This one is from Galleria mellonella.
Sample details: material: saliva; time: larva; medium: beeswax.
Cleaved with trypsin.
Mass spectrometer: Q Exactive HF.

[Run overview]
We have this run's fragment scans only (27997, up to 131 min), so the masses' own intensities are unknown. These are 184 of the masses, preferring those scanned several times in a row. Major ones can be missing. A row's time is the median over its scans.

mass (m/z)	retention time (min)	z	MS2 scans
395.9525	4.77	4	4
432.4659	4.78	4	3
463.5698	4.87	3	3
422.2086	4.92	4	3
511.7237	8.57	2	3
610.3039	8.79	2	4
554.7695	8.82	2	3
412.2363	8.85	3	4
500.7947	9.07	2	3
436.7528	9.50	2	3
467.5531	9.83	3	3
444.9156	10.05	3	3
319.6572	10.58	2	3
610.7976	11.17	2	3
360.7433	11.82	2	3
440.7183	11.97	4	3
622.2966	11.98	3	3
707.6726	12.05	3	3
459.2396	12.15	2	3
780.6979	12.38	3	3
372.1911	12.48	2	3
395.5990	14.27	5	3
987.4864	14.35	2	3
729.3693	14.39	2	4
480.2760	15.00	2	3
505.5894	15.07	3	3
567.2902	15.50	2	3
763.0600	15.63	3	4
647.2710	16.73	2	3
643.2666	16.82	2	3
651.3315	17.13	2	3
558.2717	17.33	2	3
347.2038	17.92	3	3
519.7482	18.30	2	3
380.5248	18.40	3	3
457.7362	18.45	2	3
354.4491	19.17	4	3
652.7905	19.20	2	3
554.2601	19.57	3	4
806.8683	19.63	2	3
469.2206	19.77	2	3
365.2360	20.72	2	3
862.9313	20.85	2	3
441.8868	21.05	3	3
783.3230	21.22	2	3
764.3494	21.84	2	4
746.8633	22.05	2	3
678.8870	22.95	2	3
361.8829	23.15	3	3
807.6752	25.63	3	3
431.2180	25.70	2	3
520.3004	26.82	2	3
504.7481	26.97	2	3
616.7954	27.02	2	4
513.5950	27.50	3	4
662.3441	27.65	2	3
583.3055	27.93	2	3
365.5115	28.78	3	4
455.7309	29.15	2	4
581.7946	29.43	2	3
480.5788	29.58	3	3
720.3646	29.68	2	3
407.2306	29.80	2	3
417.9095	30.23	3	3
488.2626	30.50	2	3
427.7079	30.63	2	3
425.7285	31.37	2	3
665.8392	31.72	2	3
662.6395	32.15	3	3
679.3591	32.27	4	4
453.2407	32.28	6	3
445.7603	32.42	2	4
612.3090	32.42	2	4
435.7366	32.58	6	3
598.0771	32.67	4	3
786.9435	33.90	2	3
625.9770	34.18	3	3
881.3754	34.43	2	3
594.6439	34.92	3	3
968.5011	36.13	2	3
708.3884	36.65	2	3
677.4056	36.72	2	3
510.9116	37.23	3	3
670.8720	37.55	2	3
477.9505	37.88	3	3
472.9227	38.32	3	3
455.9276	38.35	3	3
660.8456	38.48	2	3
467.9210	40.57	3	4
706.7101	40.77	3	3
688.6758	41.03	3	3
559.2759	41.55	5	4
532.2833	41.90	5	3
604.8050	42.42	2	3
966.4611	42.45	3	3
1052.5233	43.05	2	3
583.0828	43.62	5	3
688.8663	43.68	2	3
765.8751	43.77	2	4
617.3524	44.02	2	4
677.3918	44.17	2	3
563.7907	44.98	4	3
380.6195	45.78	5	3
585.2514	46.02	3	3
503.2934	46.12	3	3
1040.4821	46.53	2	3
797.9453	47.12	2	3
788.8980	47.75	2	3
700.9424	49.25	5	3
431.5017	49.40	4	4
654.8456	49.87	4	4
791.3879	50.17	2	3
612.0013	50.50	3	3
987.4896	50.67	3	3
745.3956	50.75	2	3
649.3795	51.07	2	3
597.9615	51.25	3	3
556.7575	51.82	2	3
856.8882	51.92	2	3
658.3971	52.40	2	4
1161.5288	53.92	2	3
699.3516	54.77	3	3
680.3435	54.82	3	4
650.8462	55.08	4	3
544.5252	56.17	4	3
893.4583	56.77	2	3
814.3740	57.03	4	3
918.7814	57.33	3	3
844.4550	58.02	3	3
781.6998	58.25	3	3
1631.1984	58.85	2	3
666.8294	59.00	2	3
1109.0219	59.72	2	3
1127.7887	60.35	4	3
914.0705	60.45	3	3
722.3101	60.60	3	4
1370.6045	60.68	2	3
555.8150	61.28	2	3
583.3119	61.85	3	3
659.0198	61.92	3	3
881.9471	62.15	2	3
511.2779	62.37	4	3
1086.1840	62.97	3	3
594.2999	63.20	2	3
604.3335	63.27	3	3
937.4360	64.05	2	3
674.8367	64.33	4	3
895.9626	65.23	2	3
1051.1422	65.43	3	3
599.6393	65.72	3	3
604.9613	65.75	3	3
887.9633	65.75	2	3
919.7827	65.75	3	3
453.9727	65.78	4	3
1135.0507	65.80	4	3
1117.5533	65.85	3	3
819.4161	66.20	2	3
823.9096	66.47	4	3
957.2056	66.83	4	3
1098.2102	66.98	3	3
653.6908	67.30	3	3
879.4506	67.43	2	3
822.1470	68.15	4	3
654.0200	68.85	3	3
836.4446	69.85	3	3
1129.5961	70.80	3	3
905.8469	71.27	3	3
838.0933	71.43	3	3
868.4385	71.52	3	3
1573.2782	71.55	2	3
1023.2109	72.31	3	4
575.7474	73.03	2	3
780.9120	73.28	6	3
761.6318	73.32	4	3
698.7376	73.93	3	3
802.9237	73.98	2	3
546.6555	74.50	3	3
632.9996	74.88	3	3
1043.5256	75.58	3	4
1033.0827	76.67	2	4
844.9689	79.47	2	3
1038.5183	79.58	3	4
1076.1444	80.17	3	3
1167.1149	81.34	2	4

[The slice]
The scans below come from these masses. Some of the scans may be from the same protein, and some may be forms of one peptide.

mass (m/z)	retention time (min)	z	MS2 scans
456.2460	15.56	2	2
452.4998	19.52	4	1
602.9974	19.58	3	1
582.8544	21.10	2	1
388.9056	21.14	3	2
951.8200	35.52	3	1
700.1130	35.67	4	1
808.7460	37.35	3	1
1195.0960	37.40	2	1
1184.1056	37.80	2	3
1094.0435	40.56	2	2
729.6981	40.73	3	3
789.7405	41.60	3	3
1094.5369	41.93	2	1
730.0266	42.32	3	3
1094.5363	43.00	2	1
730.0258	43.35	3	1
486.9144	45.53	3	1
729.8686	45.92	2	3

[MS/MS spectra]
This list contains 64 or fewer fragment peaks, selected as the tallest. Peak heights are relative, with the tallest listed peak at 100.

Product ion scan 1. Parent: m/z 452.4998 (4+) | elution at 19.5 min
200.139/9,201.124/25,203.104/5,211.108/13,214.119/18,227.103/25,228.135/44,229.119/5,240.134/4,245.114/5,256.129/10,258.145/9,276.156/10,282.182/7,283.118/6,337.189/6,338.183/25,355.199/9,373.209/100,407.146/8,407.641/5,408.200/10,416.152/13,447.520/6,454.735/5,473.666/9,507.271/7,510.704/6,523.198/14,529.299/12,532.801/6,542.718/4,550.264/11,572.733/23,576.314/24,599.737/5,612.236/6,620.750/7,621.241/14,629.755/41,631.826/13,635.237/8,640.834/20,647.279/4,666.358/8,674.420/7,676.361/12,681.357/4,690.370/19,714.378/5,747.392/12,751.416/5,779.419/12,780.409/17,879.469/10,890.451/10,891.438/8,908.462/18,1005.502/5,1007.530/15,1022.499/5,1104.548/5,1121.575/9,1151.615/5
Ions assigned:
- b2, 201.124
- y2-H2O, 258.145
- y2, 276.156
- y3-H2O, 355.199
- y3, 373.209
- int. VNHG, 408.200
- y5, 529.299
- y9++, 532.801
- y10++, 576.314
- y11-H2O++, 631.826
- y11++, 640.834
- y6, 666.358
- y12-H2O++, 681.357
- y12++, 690.370
- y13++, 747.392
- y7, 780.409
- y8, 879.469
- y10, 1151.615
Candidate: SILNVESK(+57.02)VNHGVPEK (probable, 90%)
Protein: Apolipophorin isoform X1 (LOC113521068, A0A6J1X726)

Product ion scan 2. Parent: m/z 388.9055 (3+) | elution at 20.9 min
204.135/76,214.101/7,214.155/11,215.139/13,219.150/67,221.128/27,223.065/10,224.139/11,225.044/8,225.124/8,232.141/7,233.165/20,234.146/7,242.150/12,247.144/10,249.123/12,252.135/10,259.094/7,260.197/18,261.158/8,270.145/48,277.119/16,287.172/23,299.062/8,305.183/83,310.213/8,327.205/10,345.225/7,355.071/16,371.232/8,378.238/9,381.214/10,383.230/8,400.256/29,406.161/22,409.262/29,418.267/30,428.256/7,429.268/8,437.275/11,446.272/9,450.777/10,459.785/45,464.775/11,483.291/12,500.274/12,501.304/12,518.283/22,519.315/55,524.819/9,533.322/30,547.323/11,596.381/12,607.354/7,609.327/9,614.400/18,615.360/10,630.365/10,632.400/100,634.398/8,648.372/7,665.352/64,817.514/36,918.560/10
Ions assigned:
- y2, 204.135
- int. LT, 215.139
- a2, 219.150
- int. FT-CO, 221.128
- b2, 247.144
- int. FT, 249.123
- y3-H2O, 287.172
- y3, 305.183
- parent-NH3+++, 383.230
- y4-H2O, 400.256
- y7++, 409.262
- y4, 418.267
- y8-H2O++, 450.777
- y8++, 459.785
- y5-H2O, 501.304
- y5, 519.315
- y9++, 533.322
- int. FTK(+57.02)L, 547.323
- y6, 632.400
- y7, 817.514
- y8, 918.560
Candidate: VFTK(+57.02)LTLTGK (probable, 90%)
Protein: Apolipophorin isoform X1 (LOC113521068, A0A6J1X726)

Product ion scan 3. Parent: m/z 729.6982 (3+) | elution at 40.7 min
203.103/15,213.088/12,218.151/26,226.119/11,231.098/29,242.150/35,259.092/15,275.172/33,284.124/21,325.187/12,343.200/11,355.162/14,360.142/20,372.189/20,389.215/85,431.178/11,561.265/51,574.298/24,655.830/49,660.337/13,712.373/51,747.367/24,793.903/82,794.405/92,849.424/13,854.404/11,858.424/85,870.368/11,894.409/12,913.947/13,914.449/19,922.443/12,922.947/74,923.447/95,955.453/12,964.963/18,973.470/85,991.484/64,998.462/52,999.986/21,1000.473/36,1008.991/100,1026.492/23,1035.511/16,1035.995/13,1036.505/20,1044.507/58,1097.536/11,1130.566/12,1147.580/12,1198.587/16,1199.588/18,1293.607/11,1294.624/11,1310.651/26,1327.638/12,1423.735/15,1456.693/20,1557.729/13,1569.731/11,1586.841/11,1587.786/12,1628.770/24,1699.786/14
Ions assigned:
- int. TE-CO, 203.103
- int. TE-H2O, 213.088
- y2, 218.151
- int. TE, 231.098
- b3, 242.150
- int. EE, 259.092
- y3, 275.172
- b4-H2O, 325.187
- b4, 343.200
- int. TEE, 360.142
- y4-NH3, 372.189
- y4, 389.215
- int. ATEE, 431.178
- y6, 561.265
- y11++, 574.298
- y12++, 655.830
- y7, 660.337
- y13++, 712.373
- y8, 747.367
- y14++, 793.903
- y14++ 13C, 794.405
- y15-H2O++, 849.424
- y15++, 858.424
- y16-H2O++, 913.947
- y16-H2O++ 13C, 914.449
- y16++, 922.947
- y16++ 13C, 923.447
- y17-NH3++, 964.963
- y17++, 973.470
- y10, 991.484
- y18-H2O++, 999.986
- y18-NH3++, 1000.473
- y18++, 1008.991
- y19-H2O++, 1035.511
- y19-NH3++, 1035.995
- y19-NH3++ 13C, 1036.505
- y19++, 1044.507
- y11-NH3, 1130.566
- y11, 1147.580
- y12, 1310.651
- y13, 1423.735
Candidate: VAATEEYLYRPFSVGDNGAK (confident, 99%)
Protein: Apolipophorin isoform X1 (LOC113521068, A0A6J1X726)

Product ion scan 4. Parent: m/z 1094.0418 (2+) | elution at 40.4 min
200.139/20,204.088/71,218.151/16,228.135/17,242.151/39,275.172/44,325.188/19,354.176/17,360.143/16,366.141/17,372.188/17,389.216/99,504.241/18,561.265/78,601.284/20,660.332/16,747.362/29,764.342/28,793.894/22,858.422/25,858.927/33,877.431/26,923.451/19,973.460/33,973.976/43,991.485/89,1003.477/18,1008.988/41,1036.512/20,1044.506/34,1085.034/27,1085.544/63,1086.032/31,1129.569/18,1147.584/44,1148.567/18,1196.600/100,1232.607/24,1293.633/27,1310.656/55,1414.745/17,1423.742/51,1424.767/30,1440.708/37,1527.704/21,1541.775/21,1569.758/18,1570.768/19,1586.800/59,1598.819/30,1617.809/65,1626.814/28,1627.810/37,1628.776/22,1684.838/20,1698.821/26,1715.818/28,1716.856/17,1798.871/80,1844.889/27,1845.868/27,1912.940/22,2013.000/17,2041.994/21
Same neutral mass as scan 3, at another charge and at about the same time. Shared peaks include that scan's y11, y12, y13, y14++, y15++, y17++, y18++ and y19++.
Ions assigned:
- y2-H2O, 200.139
- y2, 218.151
- b3, 242.151
- y3, 275.172
- b4-H2O, 325.188
- int. TEE, 360.143
- y4-NH3, 372.188
- y4, 389.216
- y5, 504.241
- y6, 561.265
- b6, 601.284
- y7, 660.332
- y8, 747.362
- b7, 764.342
- y14++, 793.894
- y15++, 858.422
- y15++ 13C, 858.927
- b8, 877.431
- y17++, 973.460
- y10, 991.485
- y18++, 1008.988
- y19++, 1044.506
- parent-H2O++, 1085.034
- parent-NH3++, 1085.544
- y11-H2O, 1129.569
- y11, 1147.584
- b10, 1196.600
- b11, 1293.633
- y12, 1310.656
- y13, 1423.742
- b12, 1440.708
- y14-NH3, 1569.758
- y14-NH3 13C, 1570.768
- y14, 1586.800
- a14, 1598.819
- b14, 1626.814
- b14 13C, 1627.810
- y15-NH3, 1698.821
- y15, 1715.818
- b16, 1798.871
- y16, 1844.889
- b17, 1912.940
Candidate: VAATEEYLYRPFSVGDNGAK (confident, 99%)
Protein: Apolipophorin isoform X1 (LOC113521068, A0A6J1X726)

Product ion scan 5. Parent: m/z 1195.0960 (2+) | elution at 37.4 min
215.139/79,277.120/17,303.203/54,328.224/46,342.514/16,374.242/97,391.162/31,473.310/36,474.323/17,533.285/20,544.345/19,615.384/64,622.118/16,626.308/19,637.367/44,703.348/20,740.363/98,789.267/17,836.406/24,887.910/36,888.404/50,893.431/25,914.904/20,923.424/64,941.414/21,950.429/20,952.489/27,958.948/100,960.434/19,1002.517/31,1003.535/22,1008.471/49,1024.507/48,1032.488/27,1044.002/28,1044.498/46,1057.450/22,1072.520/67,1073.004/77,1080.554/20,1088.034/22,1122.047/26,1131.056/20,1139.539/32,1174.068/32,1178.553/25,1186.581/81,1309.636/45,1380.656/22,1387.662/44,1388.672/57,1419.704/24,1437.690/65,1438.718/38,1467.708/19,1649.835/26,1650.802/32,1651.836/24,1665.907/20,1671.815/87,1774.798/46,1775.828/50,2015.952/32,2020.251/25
Ions assigned:
- b2, 215.139
- int. FE, 277.120
- y3, 303.203
- b3, 328.224
- y4, 374.242
- int. FEN, 391.162
- y5, 473.310
- int. PHGAAV, 533.285
- y6, 544.345
- y7, 615.384
- y18++, 836.406
- b17++, 887.910
- b17++ 13C, 888.404
- y19++, 893.431
- b18-NH3++, 914.904
- b18++, 923.424
- b19-NH3++, 950.429
- b8, 952.489
- b19++, 958.948
- y11, 1002.517
- b20++, 1008.471
- b21++, 1044.002
- b21++ 13C, 1044.498
- b22++, 1072.520
- b10, 1080.554
- y22++, 1088.034
- b23++, 1122.047
- y12, 1139.539
- parent-NH3++, 1186.581
- y14, 1309.636
- y15, 1380.656
- b13, 1387.662
- b13 13C, 1388.672
- y16-H2O, 1419.704
- y16, 1437.690
- y18, 1671.815
- b17, 1774.798
- b20, 2015.952
Candidate: TIIFENPHGAAVDSNADAAVAGVK and a sodium ion in place of a proton (+21.982 Da), position not fixed by the fragments (probable, 90%)
Protein: Apolipophorin isoform X1 (LOC113521068, A0A6J1X726)

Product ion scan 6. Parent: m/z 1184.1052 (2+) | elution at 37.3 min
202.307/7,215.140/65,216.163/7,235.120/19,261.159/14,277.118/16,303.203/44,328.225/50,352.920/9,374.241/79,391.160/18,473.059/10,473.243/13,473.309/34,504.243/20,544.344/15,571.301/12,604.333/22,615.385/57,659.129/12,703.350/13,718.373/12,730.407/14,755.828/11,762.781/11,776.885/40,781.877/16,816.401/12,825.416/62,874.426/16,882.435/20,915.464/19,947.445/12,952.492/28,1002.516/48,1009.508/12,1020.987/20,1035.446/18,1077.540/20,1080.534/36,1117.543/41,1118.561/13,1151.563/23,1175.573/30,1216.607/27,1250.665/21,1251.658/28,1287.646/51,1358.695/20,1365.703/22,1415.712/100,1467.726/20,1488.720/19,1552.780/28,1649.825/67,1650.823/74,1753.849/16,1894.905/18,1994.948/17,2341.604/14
Relative to scan 5, this peptide measures about 21.98 Da lighter. Recurring here: scan 5's b8, b10, y3, y4, y5, y6, y7 and y11. Moved by the same mass: scan 5's b13 to 1365.703, y12 to 1117.543, y14 to 1287.646, y15 to 1358.695, y16 to 1415.712.
Ions assigned:
- b2, 215.140
- int. PH, 235.120
- int. IF, 261.159
- int. FE, 277.118
- y3, 303.203
- b3, 328.225
- y4, 374.241
- int. FEN, 391.160
- y5, 473.309
- int. IFEN, 504.243
- y6, 544.344
- b5, 604.333
- y7, 615.385
- b6, 718.373
- y8, 730.407
- y17++, 776.885
- y18-H2O++, 816.401
- y18++, 825.416
- y19++, 882.435
- b8, 952.492
- y11, 1002.516
- b9, 1009.508
- b10, 1080.534
- y12, 1117.543
- b11, 1151.563
- parent-NH3++, 1175.573
- y13, 1216.607
- b12, 1250.665
- b12 13C, 1251.658
- y14, 1287.646
- y15, 1358.695
- b13, 1365.703
- y16, 1415.712
- y17, 1552.780
- y18, 1649.825
- y18 13C, 1650.823
- b19, 1894.905
Candidate: TIIFENPHGAAVDSNADAAVAGVK (confident, 99%)
Protein: Apolipophorin isoform X1 (LOC113521068, A0A6J1X726)

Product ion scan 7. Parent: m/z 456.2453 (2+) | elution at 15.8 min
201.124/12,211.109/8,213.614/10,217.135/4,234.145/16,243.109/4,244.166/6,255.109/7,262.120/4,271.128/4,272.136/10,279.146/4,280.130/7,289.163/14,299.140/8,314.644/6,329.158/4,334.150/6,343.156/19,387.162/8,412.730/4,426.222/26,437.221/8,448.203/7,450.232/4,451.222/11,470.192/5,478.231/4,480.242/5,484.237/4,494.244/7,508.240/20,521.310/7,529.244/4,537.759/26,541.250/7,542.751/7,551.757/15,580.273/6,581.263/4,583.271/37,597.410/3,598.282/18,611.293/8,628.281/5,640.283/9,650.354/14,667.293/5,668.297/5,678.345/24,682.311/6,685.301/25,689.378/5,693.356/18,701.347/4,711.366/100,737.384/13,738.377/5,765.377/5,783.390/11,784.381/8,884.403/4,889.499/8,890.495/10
Ions assigned:
- b2, 201.124
- y2, 234.145
- y7++, 412.730
- int. LNVE(+21.98), 478.231
- y4, 484.237
- y5-H2O, 580.273
- y5, 598.282
- a6, 650.354
- b6, 678.345
- y6-H2O, 693.356
- y6, 711.366
- a7, 737.384
- b7, 765.377
Candidate: SILNVESK and a sodium ion in place of a proton (+21.982 Da), position not fixed by the fragments (probable, 90%)
Protein: Apolipophorin isoform X1 (LOC113521068, A0A6J1X726)

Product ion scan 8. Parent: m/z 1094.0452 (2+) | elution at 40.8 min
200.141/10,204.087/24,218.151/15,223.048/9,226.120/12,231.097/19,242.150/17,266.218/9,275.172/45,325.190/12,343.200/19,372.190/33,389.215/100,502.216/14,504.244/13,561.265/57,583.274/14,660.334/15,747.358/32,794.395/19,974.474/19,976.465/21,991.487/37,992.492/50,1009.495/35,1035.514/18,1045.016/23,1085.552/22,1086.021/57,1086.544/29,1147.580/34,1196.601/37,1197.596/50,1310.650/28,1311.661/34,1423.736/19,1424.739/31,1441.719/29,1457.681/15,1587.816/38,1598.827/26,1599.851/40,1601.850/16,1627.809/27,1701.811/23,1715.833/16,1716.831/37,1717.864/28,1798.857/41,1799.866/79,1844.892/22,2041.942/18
Same neutral mass as scan 3, at another charge and at about the same time. Recurring here: that scan's y4, y6, y7, y8, y10, y11, y12 and y13.
Ions assigned:
- y2-H2O, 200.141
- y2, 218.151
- int. TE, 231.097
- b3, 242.150
- y3, 275.172
- b4-H2O, 325.190
- b4, 343.200
- y4-NH3, 372.190
- y4, 389.215
- y5, 504.244
- y6, 561.265
- b6-H2O, 583.274
- y7, 660.334
- y8, 747.358
- y10-NH3, 974.474
- b18-H2O++, 976.465
- y10, 991.487
- y19-H2O++, 1035.514
- y11, 1147.580
- b10, 1196.601
- b10 13C, 1197.596
- y12, 1310.650
- y12 13C, 1311.661
- y13, 1423.736
- y13 13C, 1424.739
- y15, 1715.833
- b16, 1798.857
- b16 13C, 1799.866
- y16, 1844.892
Candidate: VAATEEYLYRPFSVGDNGAK (confident, 99%)
Protein: Apolipophorin isoform X1 (LOC113521068, A0A6J1X726)

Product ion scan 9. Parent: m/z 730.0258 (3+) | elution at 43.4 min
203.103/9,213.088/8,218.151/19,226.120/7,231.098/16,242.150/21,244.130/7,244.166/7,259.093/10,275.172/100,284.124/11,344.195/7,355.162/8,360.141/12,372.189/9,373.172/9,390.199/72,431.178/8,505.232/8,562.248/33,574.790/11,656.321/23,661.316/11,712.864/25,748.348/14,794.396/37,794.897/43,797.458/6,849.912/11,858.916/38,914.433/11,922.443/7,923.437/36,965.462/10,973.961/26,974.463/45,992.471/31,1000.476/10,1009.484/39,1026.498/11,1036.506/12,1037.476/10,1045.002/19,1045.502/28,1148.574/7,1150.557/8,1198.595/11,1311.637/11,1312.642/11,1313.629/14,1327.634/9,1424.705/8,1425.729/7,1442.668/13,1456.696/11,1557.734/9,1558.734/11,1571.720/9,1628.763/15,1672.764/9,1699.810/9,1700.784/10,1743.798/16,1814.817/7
Relative to scan 8, this peptide measures about 0.98 Da heavier. Shared peaks include that scan's b3, y2 and y3. Moved by the same mass: that scan's y4 to 390.199, y5 to 505.232, y6 to 562.248, y7 to 661.316, y8 to 748.348.
Ions assigned:
- int. TE-CO, 203.103
- int. TE-H2O, 213.088
- y2, 218.151
- int. AAT-H2O, 226.120
- int. TE, 231.098
- b3, 242.150
- int. AAT, 244.130
- int. EE, 259.093
- y3, 275.172
- int. TEE, 360.141
- y4-H2O, 372.189
- y4-NH3, 373.172
- y4, 390.199
- int. ATEE, 431.178
- y5, 505.232
- y6, 562.248
- y11++, 574.790
- y12++, 656.321
- y7, 661.316
- y13++, 712.864
- y8, 748.348
- y14++, 794.396
- y14++ 13C, 794.897
- y15-H2O++, 849.912
- y15++, 858.916
- y16-H2O++, 914.433
- y16++, 923.437
- y17++, 973.961
- y10-H2O, 974.463
- y10, 992.471
- y18-H2O++, 1000.476
- y18++, 1009.484
- y19++, 1045.002
- y19++ 13C, 1045.502
- y11, 1148.574
- y12, 1311.637
- y12 13C, 1312.642
- y15-NH3, 1699.810
Candidate: VAATEEYLYRPFSVGDN(+0.98)GAK (confident, 98%)
Protein: Apolipophorin isoform X1 (LOC113521068, A0A6J1X726)

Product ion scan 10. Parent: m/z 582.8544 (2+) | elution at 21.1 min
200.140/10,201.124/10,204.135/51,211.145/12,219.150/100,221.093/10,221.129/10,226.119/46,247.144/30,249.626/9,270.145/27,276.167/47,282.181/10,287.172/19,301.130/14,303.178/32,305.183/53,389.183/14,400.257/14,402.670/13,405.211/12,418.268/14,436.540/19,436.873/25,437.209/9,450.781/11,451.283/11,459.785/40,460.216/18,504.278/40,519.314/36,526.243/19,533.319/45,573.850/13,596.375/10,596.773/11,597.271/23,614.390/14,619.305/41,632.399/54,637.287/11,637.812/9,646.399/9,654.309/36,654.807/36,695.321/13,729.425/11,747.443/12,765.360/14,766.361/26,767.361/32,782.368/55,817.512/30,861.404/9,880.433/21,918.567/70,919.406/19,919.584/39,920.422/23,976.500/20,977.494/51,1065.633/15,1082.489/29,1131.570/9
The same neutral mass as scan 2, at another charge and at about the same time. Recurring here: scan 2's y3, y4, y5, y6, y7, y8, y8++ and y9++.
Ions assigned:
- y2, 204.135
- a2, 219.150
- b2, 247.144
- y3-H2O, 287.172
- y3, 305.183
- y4-H2O, 400.257
- y4, 418.268
- y8-H2O++, 450.781
- y8-H2O++ 13C, 451.283
- y8++, 459.785
- y5, 519.314
- y9++, 533.319
- parent-H2O++, 573.850
- y6-H2O, 614.390
- y6, 632.399
- b5, 646.399
- b6-H2O, 729.425
- b6, 747.443
- y7, 817.512
- y8, 918.567
- y9, 1065.633
Candidate: VFTK(+57.02)LTLTGK (likely, 75%)
Protein: Apolipophorin isoform X1 (LOC113521068, A0A6J1X726), if the peptide is right

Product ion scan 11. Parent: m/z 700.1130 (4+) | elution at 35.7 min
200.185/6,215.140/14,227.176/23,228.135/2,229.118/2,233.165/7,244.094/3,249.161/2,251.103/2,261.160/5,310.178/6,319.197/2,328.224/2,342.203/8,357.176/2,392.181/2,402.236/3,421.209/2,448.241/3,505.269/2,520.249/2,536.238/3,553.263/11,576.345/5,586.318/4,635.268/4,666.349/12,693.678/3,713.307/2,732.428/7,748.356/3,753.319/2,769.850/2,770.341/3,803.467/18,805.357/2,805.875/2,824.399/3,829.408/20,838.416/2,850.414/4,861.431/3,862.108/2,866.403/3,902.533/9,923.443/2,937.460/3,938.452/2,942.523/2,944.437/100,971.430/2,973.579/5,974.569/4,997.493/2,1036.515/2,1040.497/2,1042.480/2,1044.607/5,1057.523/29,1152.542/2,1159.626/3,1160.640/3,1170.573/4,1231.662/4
Ions assigned:
- b2, 215.140
- int. VAG, 228.135
- y3, 319.197
- b3, 328.224
- int. AAVD, 357.176
- y8++, 402.236
- y4, 448.241
- b9++, 505.269
- y5, 576.345
- b5-H2O, 586.318
- y22+++, 693.678
- y7, 732.428
- y8, 803.467
- y18-NH3++, 850.414
- y26+++, 861.431
- y9, 902.533
- y10, 973.579
- b20++, 997.493
- y11, 1044.607
- y24-H2O++, 1152.542
- y12, 1159.626
Candidate: TIIFENPHGAAVDSNADAAVAGVKETAK via the M+1 peak (probable, 90%)
Protein: Apolipophorin isoform X1 (LOC113521068, A0A6J1X726)

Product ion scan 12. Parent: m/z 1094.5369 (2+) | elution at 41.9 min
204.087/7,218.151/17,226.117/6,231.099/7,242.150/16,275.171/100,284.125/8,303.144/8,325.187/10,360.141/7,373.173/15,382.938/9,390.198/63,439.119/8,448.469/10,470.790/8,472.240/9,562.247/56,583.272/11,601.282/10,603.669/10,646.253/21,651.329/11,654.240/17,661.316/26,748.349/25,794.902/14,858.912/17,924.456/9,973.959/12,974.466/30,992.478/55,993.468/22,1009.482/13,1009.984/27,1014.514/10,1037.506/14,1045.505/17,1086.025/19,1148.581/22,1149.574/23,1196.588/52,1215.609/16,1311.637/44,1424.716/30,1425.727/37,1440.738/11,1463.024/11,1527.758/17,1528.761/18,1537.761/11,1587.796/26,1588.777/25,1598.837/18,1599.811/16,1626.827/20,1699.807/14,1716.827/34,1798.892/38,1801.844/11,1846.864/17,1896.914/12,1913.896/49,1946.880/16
Same neutral mass as scan 9, at another charge. Shared peaks include that scan's y7, y8, y10, y11, y12, y15++, y17++ and y18++.
Ions assigned:
- y2, 218.151
- int. TE, 231.099
- b3, 242.150
- y3, 275.171
- b4-H2O, 325.187
- int. TEE, 360.141
- y4-NH3, 373.173
- y4, 390.198
- b5, 472.240
- y6, 562.247
- b6-H2O, 583.272
- b6, 601.282
- y7, 661.316
- y8, 748.349
- y15++, 858.912
- y17++, 973.959
- y10-H2O, 974.466
- y10, 992.478
- y18++, 1009.482
- y18++ 13C, 1009.984
- parent-NH3++, 1086.025
- y11, 1148.581
- y11 13C, 1149.574
- b10, 1196.588
- y12, 1311.637
- y13, 1424.716
- y13 13C, 1425.727
- b12, 1440.738
- b13, 1527.758
- b13 13C, 1528.761
- y14, 1587.796
- b14, 1626.827
- y15-NH3, 1699.807
- y15, 1716.827
- b16, 1798.892
- b17, 1913.896
Candidate: VAATEEYLYRPFSVGDN(+0.98)GAK (confident, 99%)
Protein: Apolipophorin isoform X1 (LOC113521068, A0A6J1X726)

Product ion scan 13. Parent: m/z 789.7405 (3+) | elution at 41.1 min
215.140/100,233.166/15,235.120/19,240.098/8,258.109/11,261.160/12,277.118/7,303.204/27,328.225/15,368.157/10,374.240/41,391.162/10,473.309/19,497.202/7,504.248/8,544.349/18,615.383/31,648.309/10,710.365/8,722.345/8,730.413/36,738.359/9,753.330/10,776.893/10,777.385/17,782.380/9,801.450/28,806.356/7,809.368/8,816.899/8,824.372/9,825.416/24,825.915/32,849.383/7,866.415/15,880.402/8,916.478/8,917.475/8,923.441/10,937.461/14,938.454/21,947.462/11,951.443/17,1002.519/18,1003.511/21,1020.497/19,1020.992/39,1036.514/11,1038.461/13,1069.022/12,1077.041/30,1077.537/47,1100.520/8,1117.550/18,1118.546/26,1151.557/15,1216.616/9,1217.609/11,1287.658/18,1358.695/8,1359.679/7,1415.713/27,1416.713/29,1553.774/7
Same neutral mass as scan 6, in a different charge state, but 4 min later. Shared peaks include scan 6's y11, y12, y13, y14, y15, y16, y17++ and y18++.
Ions assigned:
- b2, 215.140
- int. IF-CO, 233.166
- int. PH, 235.120
- int. ADA, 258.109
- int. IF, 261.160
- int. FE, 277.118
- y3, 303.204
- b3, 328.225
- y4, 374.240
- int. FEN, 391.162
- y5, 473.309
- int. IFEN, 504.248
- y6, 544.349
- y7, 615.383
- y8, 730.413
- y17++, 776.893
- y9, 801.450
- y18-NH3++, 816.899
- y18++, 825.416
- y18++ 13C, 825.915
- y20-NH3++, 938.454
- y11, 1002.519
- y21++, 1020.497
- y21++ 13C, 1020.992
- y22++, 1077.041
- y22++ 13C, 1077.537
- y12-NH3, 1100.520
- y12, 1117.550
- y13, 1216.616
- y13 13C, 1217.609
- y14, 1287.658
- y15, 1358.695
- y16, 1415.713
- y16 13C, 1416.713
Candidate: TIIFENPHGAAVDSNADAAVAGVK (confident, 99%)
Protein: Apolipophorin isoform X1 (LOC113521068, A0A6J1X726)

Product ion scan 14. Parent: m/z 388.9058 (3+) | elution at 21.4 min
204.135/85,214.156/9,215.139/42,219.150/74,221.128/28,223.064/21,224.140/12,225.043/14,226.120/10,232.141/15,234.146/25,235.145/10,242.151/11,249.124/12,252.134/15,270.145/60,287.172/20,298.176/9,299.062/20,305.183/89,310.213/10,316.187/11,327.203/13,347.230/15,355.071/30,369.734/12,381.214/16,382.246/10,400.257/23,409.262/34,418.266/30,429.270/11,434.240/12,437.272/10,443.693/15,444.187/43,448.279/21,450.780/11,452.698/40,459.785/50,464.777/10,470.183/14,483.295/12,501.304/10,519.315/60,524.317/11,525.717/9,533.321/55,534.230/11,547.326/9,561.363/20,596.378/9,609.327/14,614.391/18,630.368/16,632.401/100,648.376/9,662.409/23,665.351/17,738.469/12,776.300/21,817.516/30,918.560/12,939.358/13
The same precursor as scan 2. Recurring here: that scan's y4, y5, y6, y7, y7++, y8, y8++ and y9++.
Ions assigned:
- y2, 204.135
- int. LT, 215.139
- a2, 219.150
- int. FT-CO, 221.128
- int. FT, 249.124
- y3-H2O, 287.172
- int. TLT-H2O, 298.176
- y3, 305.183
- int. TLT, 316.187
- y4-H2O, 400.257
- y7++, 409.262
- y4, 418.266
- int. LTLT, 429.270
- int. FTK(+57.02), 434.240
- y8-H2O++, 450.780
- y8++, 459.785
- y5-H2O, 501.304
- y5, 519.315
- y9-H2O++, 524.317
- y9++, 533.321
- int. FTK(+57.02)L, 547.326
- y6-H2O, 614.391
- y6, 632.401
- y7, 817.516
- y8, 918.560
Candidate: VFTK(+57.02)LTLTGK (probable, 90%)
Protein: Apolipophorin isoform X1 (LOC113521068, A0A6J1X726)

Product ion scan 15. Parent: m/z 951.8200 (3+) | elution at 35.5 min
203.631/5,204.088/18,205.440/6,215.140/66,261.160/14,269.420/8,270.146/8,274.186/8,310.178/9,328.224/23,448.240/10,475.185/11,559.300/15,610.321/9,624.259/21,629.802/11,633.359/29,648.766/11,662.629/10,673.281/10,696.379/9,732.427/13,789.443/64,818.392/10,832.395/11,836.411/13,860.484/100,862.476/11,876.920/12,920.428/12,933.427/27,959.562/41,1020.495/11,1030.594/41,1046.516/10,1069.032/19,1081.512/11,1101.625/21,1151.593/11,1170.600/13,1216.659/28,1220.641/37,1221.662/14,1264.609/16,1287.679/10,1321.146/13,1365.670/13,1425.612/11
Compared with scan 13, the neutral mass is about 486.24 Da heavier. Recurring here: scan 13's b2 and b3. Moved by the same mass: scan 13's y3 to 789.443 (y7 here), y4 to 860.484 (y8 here), y5 to 959.562 (y9 here), y6 to 1030.594 (y10 here), y7 to 1101.625 (y11 here).
Ions assigned:
- b2, 215.140
- int. IF, 261.160
- b3, 328.224
- y4, 448.240
- y5, 633.359
- y6, 732.427
- y7, 789.443
- y8, 860.484
- b17++, 876.920
- y9, 959.562
- y10, 1030.594
- y11, 1101.625
- b11, 1151.593
- y12, 1216.659
- y13, 1287.679
- b13, 1365.670
Candidate: TIIFENPHGAAVDSNADAAVAGVK(+57.02)ETAK (likely, 70%)
Protein: Apolipophorin isoform X1 (LOC113521068, A0A6J1X726), if the peptide is right

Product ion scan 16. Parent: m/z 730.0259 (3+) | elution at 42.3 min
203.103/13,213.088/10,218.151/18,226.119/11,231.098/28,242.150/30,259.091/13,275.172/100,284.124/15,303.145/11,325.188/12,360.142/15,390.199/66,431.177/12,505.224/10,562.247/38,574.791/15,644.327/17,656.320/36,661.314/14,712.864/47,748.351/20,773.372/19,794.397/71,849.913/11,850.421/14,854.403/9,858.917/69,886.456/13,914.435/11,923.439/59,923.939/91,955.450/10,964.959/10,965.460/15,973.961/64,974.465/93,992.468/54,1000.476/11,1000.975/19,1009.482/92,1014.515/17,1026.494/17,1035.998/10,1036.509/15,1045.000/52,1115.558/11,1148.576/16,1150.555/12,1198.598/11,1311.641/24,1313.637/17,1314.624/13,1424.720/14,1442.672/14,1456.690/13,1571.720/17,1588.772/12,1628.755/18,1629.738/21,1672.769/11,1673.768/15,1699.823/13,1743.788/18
Same precursor as scan 9. The peaks in common include that scan's y12++, y13++, y14++, y15++, y16++, y17++, y18++ and y19++.
Ions assigned:
- int. TE-CO, 203.103
- int. TE-H2O, 213.088
- y2, 218.151
- int. TE, 231.098
- b3, 242.150
- int. EE, 259.091
- y3, 275.172
- b4-H2O, 325.188
- int. TEE, 360.142
- y4, 390.199
- int. ATEE, 431.177
- y5, 505.224
- y6, 562.247
- y11++, 574.791
- y12++, 656.320
- y7, 661.314
- y13++, 712.864
- y8, 748.351
- y14++, 794.397
- y15-H2O++, 849.913
- y15-H2O++ 13C, 850.421
- y15++, 858.917
- y16-H2O++, 914.435
- y16++, 923.439
- y16++ 13C, 923.939
- y17-H2O++, 964.959
- y17-H2O++ 13C, 965.460
- y17++, 973.961
- y10-H2O, 974.465
- y10, 992.468
- y18-H2O++, 1000.476
- y18-NH3++, 1000.975
- y18++, 1009.482
- y19-H2O++, 1035.998
- y19-H2O++ 13C, 1036.509
- y19++, 1045.000
- y11, 1148.576
- y12, 1311.641
- y13, 1424.720
Candidate: VAATEEYLYRPFSVGDN(+0.98)GAK (confident, 99%)
Protein: Apolipophorin isoform X1 (LOC113521068, A0A6J1X726)

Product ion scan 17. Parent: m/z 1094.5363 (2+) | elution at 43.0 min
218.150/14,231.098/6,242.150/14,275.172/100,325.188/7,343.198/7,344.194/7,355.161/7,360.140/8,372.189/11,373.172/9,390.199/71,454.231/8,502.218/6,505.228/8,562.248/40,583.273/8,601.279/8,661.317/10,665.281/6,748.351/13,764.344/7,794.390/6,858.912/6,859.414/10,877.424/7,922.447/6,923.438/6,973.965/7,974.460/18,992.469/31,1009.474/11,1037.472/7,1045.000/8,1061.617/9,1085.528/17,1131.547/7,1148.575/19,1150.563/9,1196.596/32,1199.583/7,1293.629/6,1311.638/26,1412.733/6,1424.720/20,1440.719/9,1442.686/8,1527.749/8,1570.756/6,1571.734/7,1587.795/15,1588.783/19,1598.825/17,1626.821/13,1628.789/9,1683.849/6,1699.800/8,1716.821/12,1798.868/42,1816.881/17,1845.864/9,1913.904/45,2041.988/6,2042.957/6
Same precursor as scan 12. Recurring here: scan 12's y11, y12, y13, y14, y15, y15++, y17++ and y18++.
Ions assigned:
- y2, 218.150
- int. TE, 231.098
- b3, 242.150
- y3, 275.172
- b4-H2O, 325.188
- b4, 343.198
- int. TEE, 360.140
- y4-H2O, 372.189
- y4-NH3, 373.172
- y4, 390.199
- b5-H2O, 454.231
- y5, 505.228
- y6, 562.248
- b6-H2O, 583.273
- b6, 601.279
- y7, 661.317
- y8, 748.351
- b7, 764.344
- y14++, 794.390
- y15++, 858.912
- b8-H2O, 859.414
- b8, 877.424
- y16++, 923.438
- y17++, 973.965
- y10-H2O, 974.460
- y10, 992.469
- y18++, 1009.474
- y19++, 1045.000
- parent-H2O++, 1085.528
- y11-NH3, 1131.547
- y11, 1148.575
- b10, 1196.596
- y12, 1311.638
- y13, 1424.720
- b12, 1440.719
- b13, 1527.749
- y14-NH3, 1570.756
- y14, 1587.795
- a14, 1598.825
- b14, 1626.821
- b15, 1683.849
- y15-NH3, 1699.800
- y15, 1716.821
- b16, 1798.868
- y16, 1845.864
- b17, 1913.904
Candidate: VAATEEYLYRPFSVGDN(+0.98)GAK (confident, 99%)
Protein: Apolipophorin isoform X1 (LOC113521068, A0A6J1X726)

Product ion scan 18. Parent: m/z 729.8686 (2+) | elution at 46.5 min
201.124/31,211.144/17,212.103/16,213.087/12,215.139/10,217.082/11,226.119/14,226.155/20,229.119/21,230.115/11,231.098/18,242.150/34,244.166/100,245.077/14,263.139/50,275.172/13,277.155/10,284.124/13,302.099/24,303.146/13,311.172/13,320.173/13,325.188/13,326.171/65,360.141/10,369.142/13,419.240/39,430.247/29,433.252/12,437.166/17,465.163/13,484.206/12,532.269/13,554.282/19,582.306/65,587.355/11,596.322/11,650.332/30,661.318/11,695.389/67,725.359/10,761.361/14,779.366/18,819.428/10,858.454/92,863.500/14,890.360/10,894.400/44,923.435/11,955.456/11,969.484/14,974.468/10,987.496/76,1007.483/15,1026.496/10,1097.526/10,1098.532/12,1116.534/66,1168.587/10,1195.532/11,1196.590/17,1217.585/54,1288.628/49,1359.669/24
Relative to scan 4, this peptide measures about 728.35 Da lighter. Shared peaks include that scan's b3 and b10. Shifted by that mass: that scan's y10 to 263.139 (y2 here), y11 to 419.240 (y3 here), y12 to 582.306 (y4 here), y13 to 695.389 (y5 here), y14 to 858.454 (y6 here).
Ions assigned:
- int. TE-H2O, 213.087
- int. TE, 231.098
- b3, 242.150
- y2, 263.139
- int. YL, 277.155
- int. YR, 320.173
- b4-H2O, 325.188
- int. TEE, 360.141
- y3, 419.240
- y4, 582.306
- int. YLYR, 596.322
- y5, 695.389
- y6, 858.454
- y7-H2O, 969.484
- y7, 987.496
- y8-H2O, 1098.532
- y8, 1116.534
- b10, 1196.590
- y9, 1217.585
- y10, 1288.628
- y11, 1359.669
Candidate: VAATEEYLYRPF (confident, 99%)
Protein: Apolipophorin isoform X1 (LOC113521068, A0A6J1X726)

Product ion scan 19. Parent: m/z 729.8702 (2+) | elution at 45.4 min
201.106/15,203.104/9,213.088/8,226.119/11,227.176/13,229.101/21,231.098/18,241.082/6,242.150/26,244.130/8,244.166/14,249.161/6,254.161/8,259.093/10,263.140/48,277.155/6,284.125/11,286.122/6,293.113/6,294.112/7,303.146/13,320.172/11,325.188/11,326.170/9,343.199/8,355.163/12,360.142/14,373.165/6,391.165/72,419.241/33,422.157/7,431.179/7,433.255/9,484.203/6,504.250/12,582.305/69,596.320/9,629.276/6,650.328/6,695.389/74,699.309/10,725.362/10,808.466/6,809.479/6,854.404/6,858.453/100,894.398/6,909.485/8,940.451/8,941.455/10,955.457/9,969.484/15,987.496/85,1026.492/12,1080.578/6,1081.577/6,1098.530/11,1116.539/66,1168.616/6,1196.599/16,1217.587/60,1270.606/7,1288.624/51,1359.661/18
Same precursor as scan 18. Recurring here: that scan's y4, y5, y6, y7, y8, y9, y10 and y11.
Ions assigned:
- int. TE-CO, 203.104
- int. TE-H2O, 213.088
- int. AAT-H2O, 226.119
- int. TE, 231.098
- int. EE-H2O, 241.082
- b3, 242.150
- int. AAT, 244.130
- int. YL-CO, 249.161
- int. RP, 254.161
- int. EE, 259.093
- y2, 263.140
- int. YL, 277.155
- int. EY, 293.113
- int. YR, 320.172
- b4-H2O, 325.188
- b4, 343.199
- int. TEE, 360.142
- y3, 419.241
- int. EEY, 422.157
- int. ATEE, 431.179
- int. LYR, 433.255
- y4, 582.305
- int. YLYR, 596.320
- y5, 695.389
- y6, 858.453
- y7-H2O, 969.484
- y7, 987.496
- y8-H2O, 1098.530
- y8, 1116.539
- b10, 1196.599
- y9, 1217.587
- y10-H2O, 1270.606
- y10, 1288.624
- y11, 1359.661
Candidate: VAATEEYLYRPF (confident, 99%)
Protein: Apolipophorin isoform X1 (LOC113521068, A0A6J1X726)

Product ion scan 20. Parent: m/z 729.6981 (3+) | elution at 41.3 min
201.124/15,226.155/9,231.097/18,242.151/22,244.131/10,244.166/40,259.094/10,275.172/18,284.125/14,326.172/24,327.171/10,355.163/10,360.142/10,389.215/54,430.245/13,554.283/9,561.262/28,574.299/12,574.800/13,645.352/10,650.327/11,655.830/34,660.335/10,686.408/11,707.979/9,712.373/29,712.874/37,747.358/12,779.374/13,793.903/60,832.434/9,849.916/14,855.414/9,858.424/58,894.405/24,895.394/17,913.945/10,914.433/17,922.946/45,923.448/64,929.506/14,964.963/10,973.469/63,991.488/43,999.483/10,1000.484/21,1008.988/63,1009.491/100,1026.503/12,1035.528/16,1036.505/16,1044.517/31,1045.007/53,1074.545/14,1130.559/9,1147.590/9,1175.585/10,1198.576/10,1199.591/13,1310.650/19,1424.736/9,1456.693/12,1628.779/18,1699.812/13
Same precursor as scan 3. Recurring here: scan 3's y12++, y13++, y14++, y15++, y16++, y17++, y18++ and y19++.
Ions assigned:
- y2-NH3, 201.124
- int. TE, 231.097
- b3, 242.151
- int. AAT, 244.131
- int. EE, 259.094
- y3, 275.172
- int. TEE, 360.142
- y4, 389.215
- y6, 561.262
- y11++, 574.299
- y11++ 13C, 574.800
- y12++, 655.830
- y7, 660.335
- y13++, 712.373
- y13++ 13C, 712.874
- y8, 747.358
- y14++, 793.903
- y15-NH3++, 849.916
- y15++, 858.424
- y16-H2O++, 913.945
- y16-NH3++, 914.433
- y16++, 922.946
- y16++ 13C, 923.448
- y17-NH3++, 964.963
- y17++, 973.469
- y10, 991.488
- y18-NH3++, 1000.484
- y18++, 1008.988
- y18++ 13C, 1009.491
- y19++, 1044.517
- y11-NH3, 1130.559
- y11, 1147.590
- y12, 1310.650
Candidate: VAATEEYLYRPFSVGDNGAK (confident, 99%)
Protein: Apolipophorin isoform X1 (LOC113521068, A0A6J1X726)

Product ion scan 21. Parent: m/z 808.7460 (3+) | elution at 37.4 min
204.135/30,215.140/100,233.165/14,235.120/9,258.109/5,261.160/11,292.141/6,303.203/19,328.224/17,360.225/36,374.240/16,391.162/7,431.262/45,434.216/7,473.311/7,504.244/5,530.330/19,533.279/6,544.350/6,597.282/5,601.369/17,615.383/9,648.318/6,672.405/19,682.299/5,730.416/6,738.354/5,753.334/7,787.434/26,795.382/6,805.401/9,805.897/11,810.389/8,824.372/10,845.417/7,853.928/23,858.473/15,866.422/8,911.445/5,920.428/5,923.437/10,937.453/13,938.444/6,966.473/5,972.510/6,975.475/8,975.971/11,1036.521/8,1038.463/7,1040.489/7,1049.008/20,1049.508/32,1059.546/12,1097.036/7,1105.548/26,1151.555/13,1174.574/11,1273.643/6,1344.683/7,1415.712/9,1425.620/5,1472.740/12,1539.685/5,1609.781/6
Ions assigned: none
Candidate: no reliable match

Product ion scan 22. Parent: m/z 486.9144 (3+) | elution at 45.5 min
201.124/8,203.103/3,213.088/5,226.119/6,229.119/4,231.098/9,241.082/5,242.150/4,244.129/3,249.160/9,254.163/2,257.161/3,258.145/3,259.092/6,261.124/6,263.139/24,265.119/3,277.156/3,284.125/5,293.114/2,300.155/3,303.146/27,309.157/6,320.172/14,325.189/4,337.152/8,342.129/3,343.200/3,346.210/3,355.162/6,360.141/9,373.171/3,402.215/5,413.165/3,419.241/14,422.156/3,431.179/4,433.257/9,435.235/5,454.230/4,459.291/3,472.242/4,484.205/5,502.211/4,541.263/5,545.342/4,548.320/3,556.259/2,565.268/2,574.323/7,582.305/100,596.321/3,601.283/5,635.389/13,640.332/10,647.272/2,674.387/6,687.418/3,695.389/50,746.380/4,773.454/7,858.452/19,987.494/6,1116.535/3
Same neutral mass as scan 18, in a different charge state. The peaks in common include that scan's b3, y2, y3, y4, y5, y6, y7 and y8.
Ions assigned:
- int. TE-CO, 203.103
- int. TE-H2O, 213.088
- int. AAT-H2O, 226.119
- int. TE, 231.098
- int. EE-H2O, 241.082
- b3, 242.150
- int. AAT, 244.129
- int. YL-CO, 249.160
- int. RP, 254.163
- int. EE, 259.092
- y2, 263.139
- int. EY-CO, 265.119
- int. YL, 277.156
- int. EY, 293.114
- int. YR, 320.172
- b4-H2O, 325.189
- int. TEE-H2O, 342.129
- b4, 343.200
- int. TEE, 360.141
- int. AATE, 373.171
- y3-NH3, 402.215
- y3, 419.241
- int. EEY, 422.156
- int. ATEE, 431.179
- int. LYR, 433.257
- b5-H2O, 454.230
- b5, 472.242
- y4, 582.305
- int. YLYR, 596.321
- b6, 601.283
- y5, 695.389
- y6, 858.452
- y7, 987.494
- y8, 1116.535
Candidate: VAATEEYLYRPF (confident, 99%)
Protein: Apolipophorin isoform X1 (LOC113521068, A0A6J1X726)

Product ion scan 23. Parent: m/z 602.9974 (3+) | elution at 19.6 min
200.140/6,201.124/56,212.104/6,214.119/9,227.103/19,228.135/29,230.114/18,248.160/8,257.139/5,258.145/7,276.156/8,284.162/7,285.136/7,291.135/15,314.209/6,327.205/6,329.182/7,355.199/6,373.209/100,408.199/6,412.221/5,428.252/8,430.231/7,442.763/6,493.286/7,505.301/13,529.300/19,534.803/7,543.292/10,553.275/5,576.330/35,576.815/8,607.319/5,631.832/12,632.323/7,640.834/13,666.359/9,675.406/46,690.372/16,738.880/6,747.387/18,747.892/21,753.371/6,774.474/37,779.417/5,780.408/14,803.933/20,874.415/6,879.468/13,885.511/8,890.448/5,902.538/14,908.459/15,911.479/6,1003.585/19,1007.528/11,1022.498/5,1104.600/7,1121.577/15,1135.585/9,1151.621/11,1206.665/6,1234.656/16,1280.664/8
Same neutral mass as scan 1, in a different charge state and at about the same time. Recurring here: scan 1's y5, y6, y7, y8, y10, y11++, y12++ and y13++.
Ions assigned:
- int. LN-CO, 200.140
- b2, 201.124
- int. NV, 214.119
- int. PE, 227.103
- int. LN, 228.135
- y2-H2O, 258.145
- y2, 276.156
- b3, 314.209
- int. LNV, 327.205
- y3-H2O, 355.199
- y3, 373.209
- int. VNHG, 408.199
- b4, 428.252
- y5, 529.300
- y11-H2O++, 631.832
- y11-NH3++, 632.323
- y11++, 640.834
- y6, 666.359
- y12++, 690.372
- y13-NH3++, 738.880
- y13++, 747.387
- y13++ 13C, 747.892
- y7, 780.408
- y14++, 803.933
- y8, 879.468
- b8-NH3, 911.479
- y10, 1151.621
- y11, 1280.664
Candidate: SILNVESK(+57.02)VNHGVPEK (likely, 70%)
Protein: Apolipophorin isoform X1 (LOC113521068, A0A6J1X726), if the peptide is right

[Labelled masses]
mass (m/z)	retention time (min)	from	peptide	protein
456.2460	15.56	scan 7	SILNVESK and a sodium ion in place of a proton (+21.982 Da), position not fixed by the fragments	Apolipophorin isoform X1 (A0A6J1X726)
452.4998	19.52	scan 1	SILNVESK(+57.02)VNHGVPEK	Apolipophorin isoform X1 (A0A6J1X726)
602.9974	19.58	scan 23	SILNVESK(+57.02)VNHGVPEK (uncertain)	Apolipophorin isoform X1 (A0A6J1X726), if the peptide is right
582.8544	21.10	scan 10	VFTK(+57.02)LTLTGK (uncertain)	Apolipophorin isoform X1 (A0A6J1X726), if the peptide is right
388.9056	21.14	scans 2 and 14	VFTK(+57.02)LTLTGK	Apolipophorin isoform X1 (A0A6J1X726)
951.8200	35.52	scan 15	TIIFENPHGAAVDSNADAAVAGVK(+57.02)ETAK (uncertain)	Apolipophorin isoform X1 (A0A6J1X726), if the peptide is right
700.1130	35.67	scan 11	TIIFENPHGAAVDSNADAAVAGVKETAK via the M+1 peak	Apolipophorin isoform X1 (A0A6J1X726)
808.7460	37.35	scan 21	unlabelled	-
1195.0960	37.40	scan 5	TIIFENPHGAAVDSNADAAVAGVK with a sodium ion in place of a proton (+21.982 Da); the site is not settled	Apolipophorin isoform X1 (A0A6J1X726)
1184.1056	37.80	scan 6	TIIFENPHGAAVDSNADAAVAGVK	Apolipophorin isoform X1 (A0A6J1X726)
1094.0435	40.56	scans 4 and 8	VAATEEYLYRPFSVGDNGAK	Apolipophorin isoform X1 (A0A6J1X726)
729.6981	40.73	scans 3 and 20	VAATEEYLYRPFSVGDNGAK	Apolipophorin isoform X1 (A0A6J1X726)
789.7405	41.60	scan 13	TIIFENPHGAAVDSNADAAVAGVK	Apolipophorin isoform X1 (A0A6J1X726)
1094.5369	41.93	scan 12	VAATEEYLYRPFSVGDN(+0.98)GAK	Apolipophorin isoform X1 (A0A6J1X726)
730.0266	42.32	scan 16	VAATEEYLYRPFSVGDN(+0.98)GAK	Apolipophorin isoform X1 (A0A6J1X726)
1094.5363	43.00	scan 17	VAATEEYLYRPFSVGDN(+0.98)GAK	Apolipophorin isoform X1 (A0A6J1X726)
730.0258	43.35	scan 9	VAATEEYLYRPFSVGDN(+0.98)GAK	Apolipophorin isoform X1 (A0A6J1X726)
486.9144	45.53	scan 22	VAATEEYLYRPF	Apolipophorin isoform X1 (A0A6J1X726)
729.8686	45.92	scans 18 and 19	VAATEEYLYRPF	Apolipophorin isoform X1 (A0A6J1X726)

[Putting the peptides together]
- Scans 1, 2, 3, 4, 5, 6, 7, 8, 9, 11, 12, 13, 14, 16, 17, 18, 19, 20 and 22: 7 peptides of Apolipophorin isoform X1 (LOC113521068, A0A6J1X726). These scans cover residues 216-251, 254-263 and 278-305 of its 3305 residues. Scans 10, 15 and 23 may belong here too.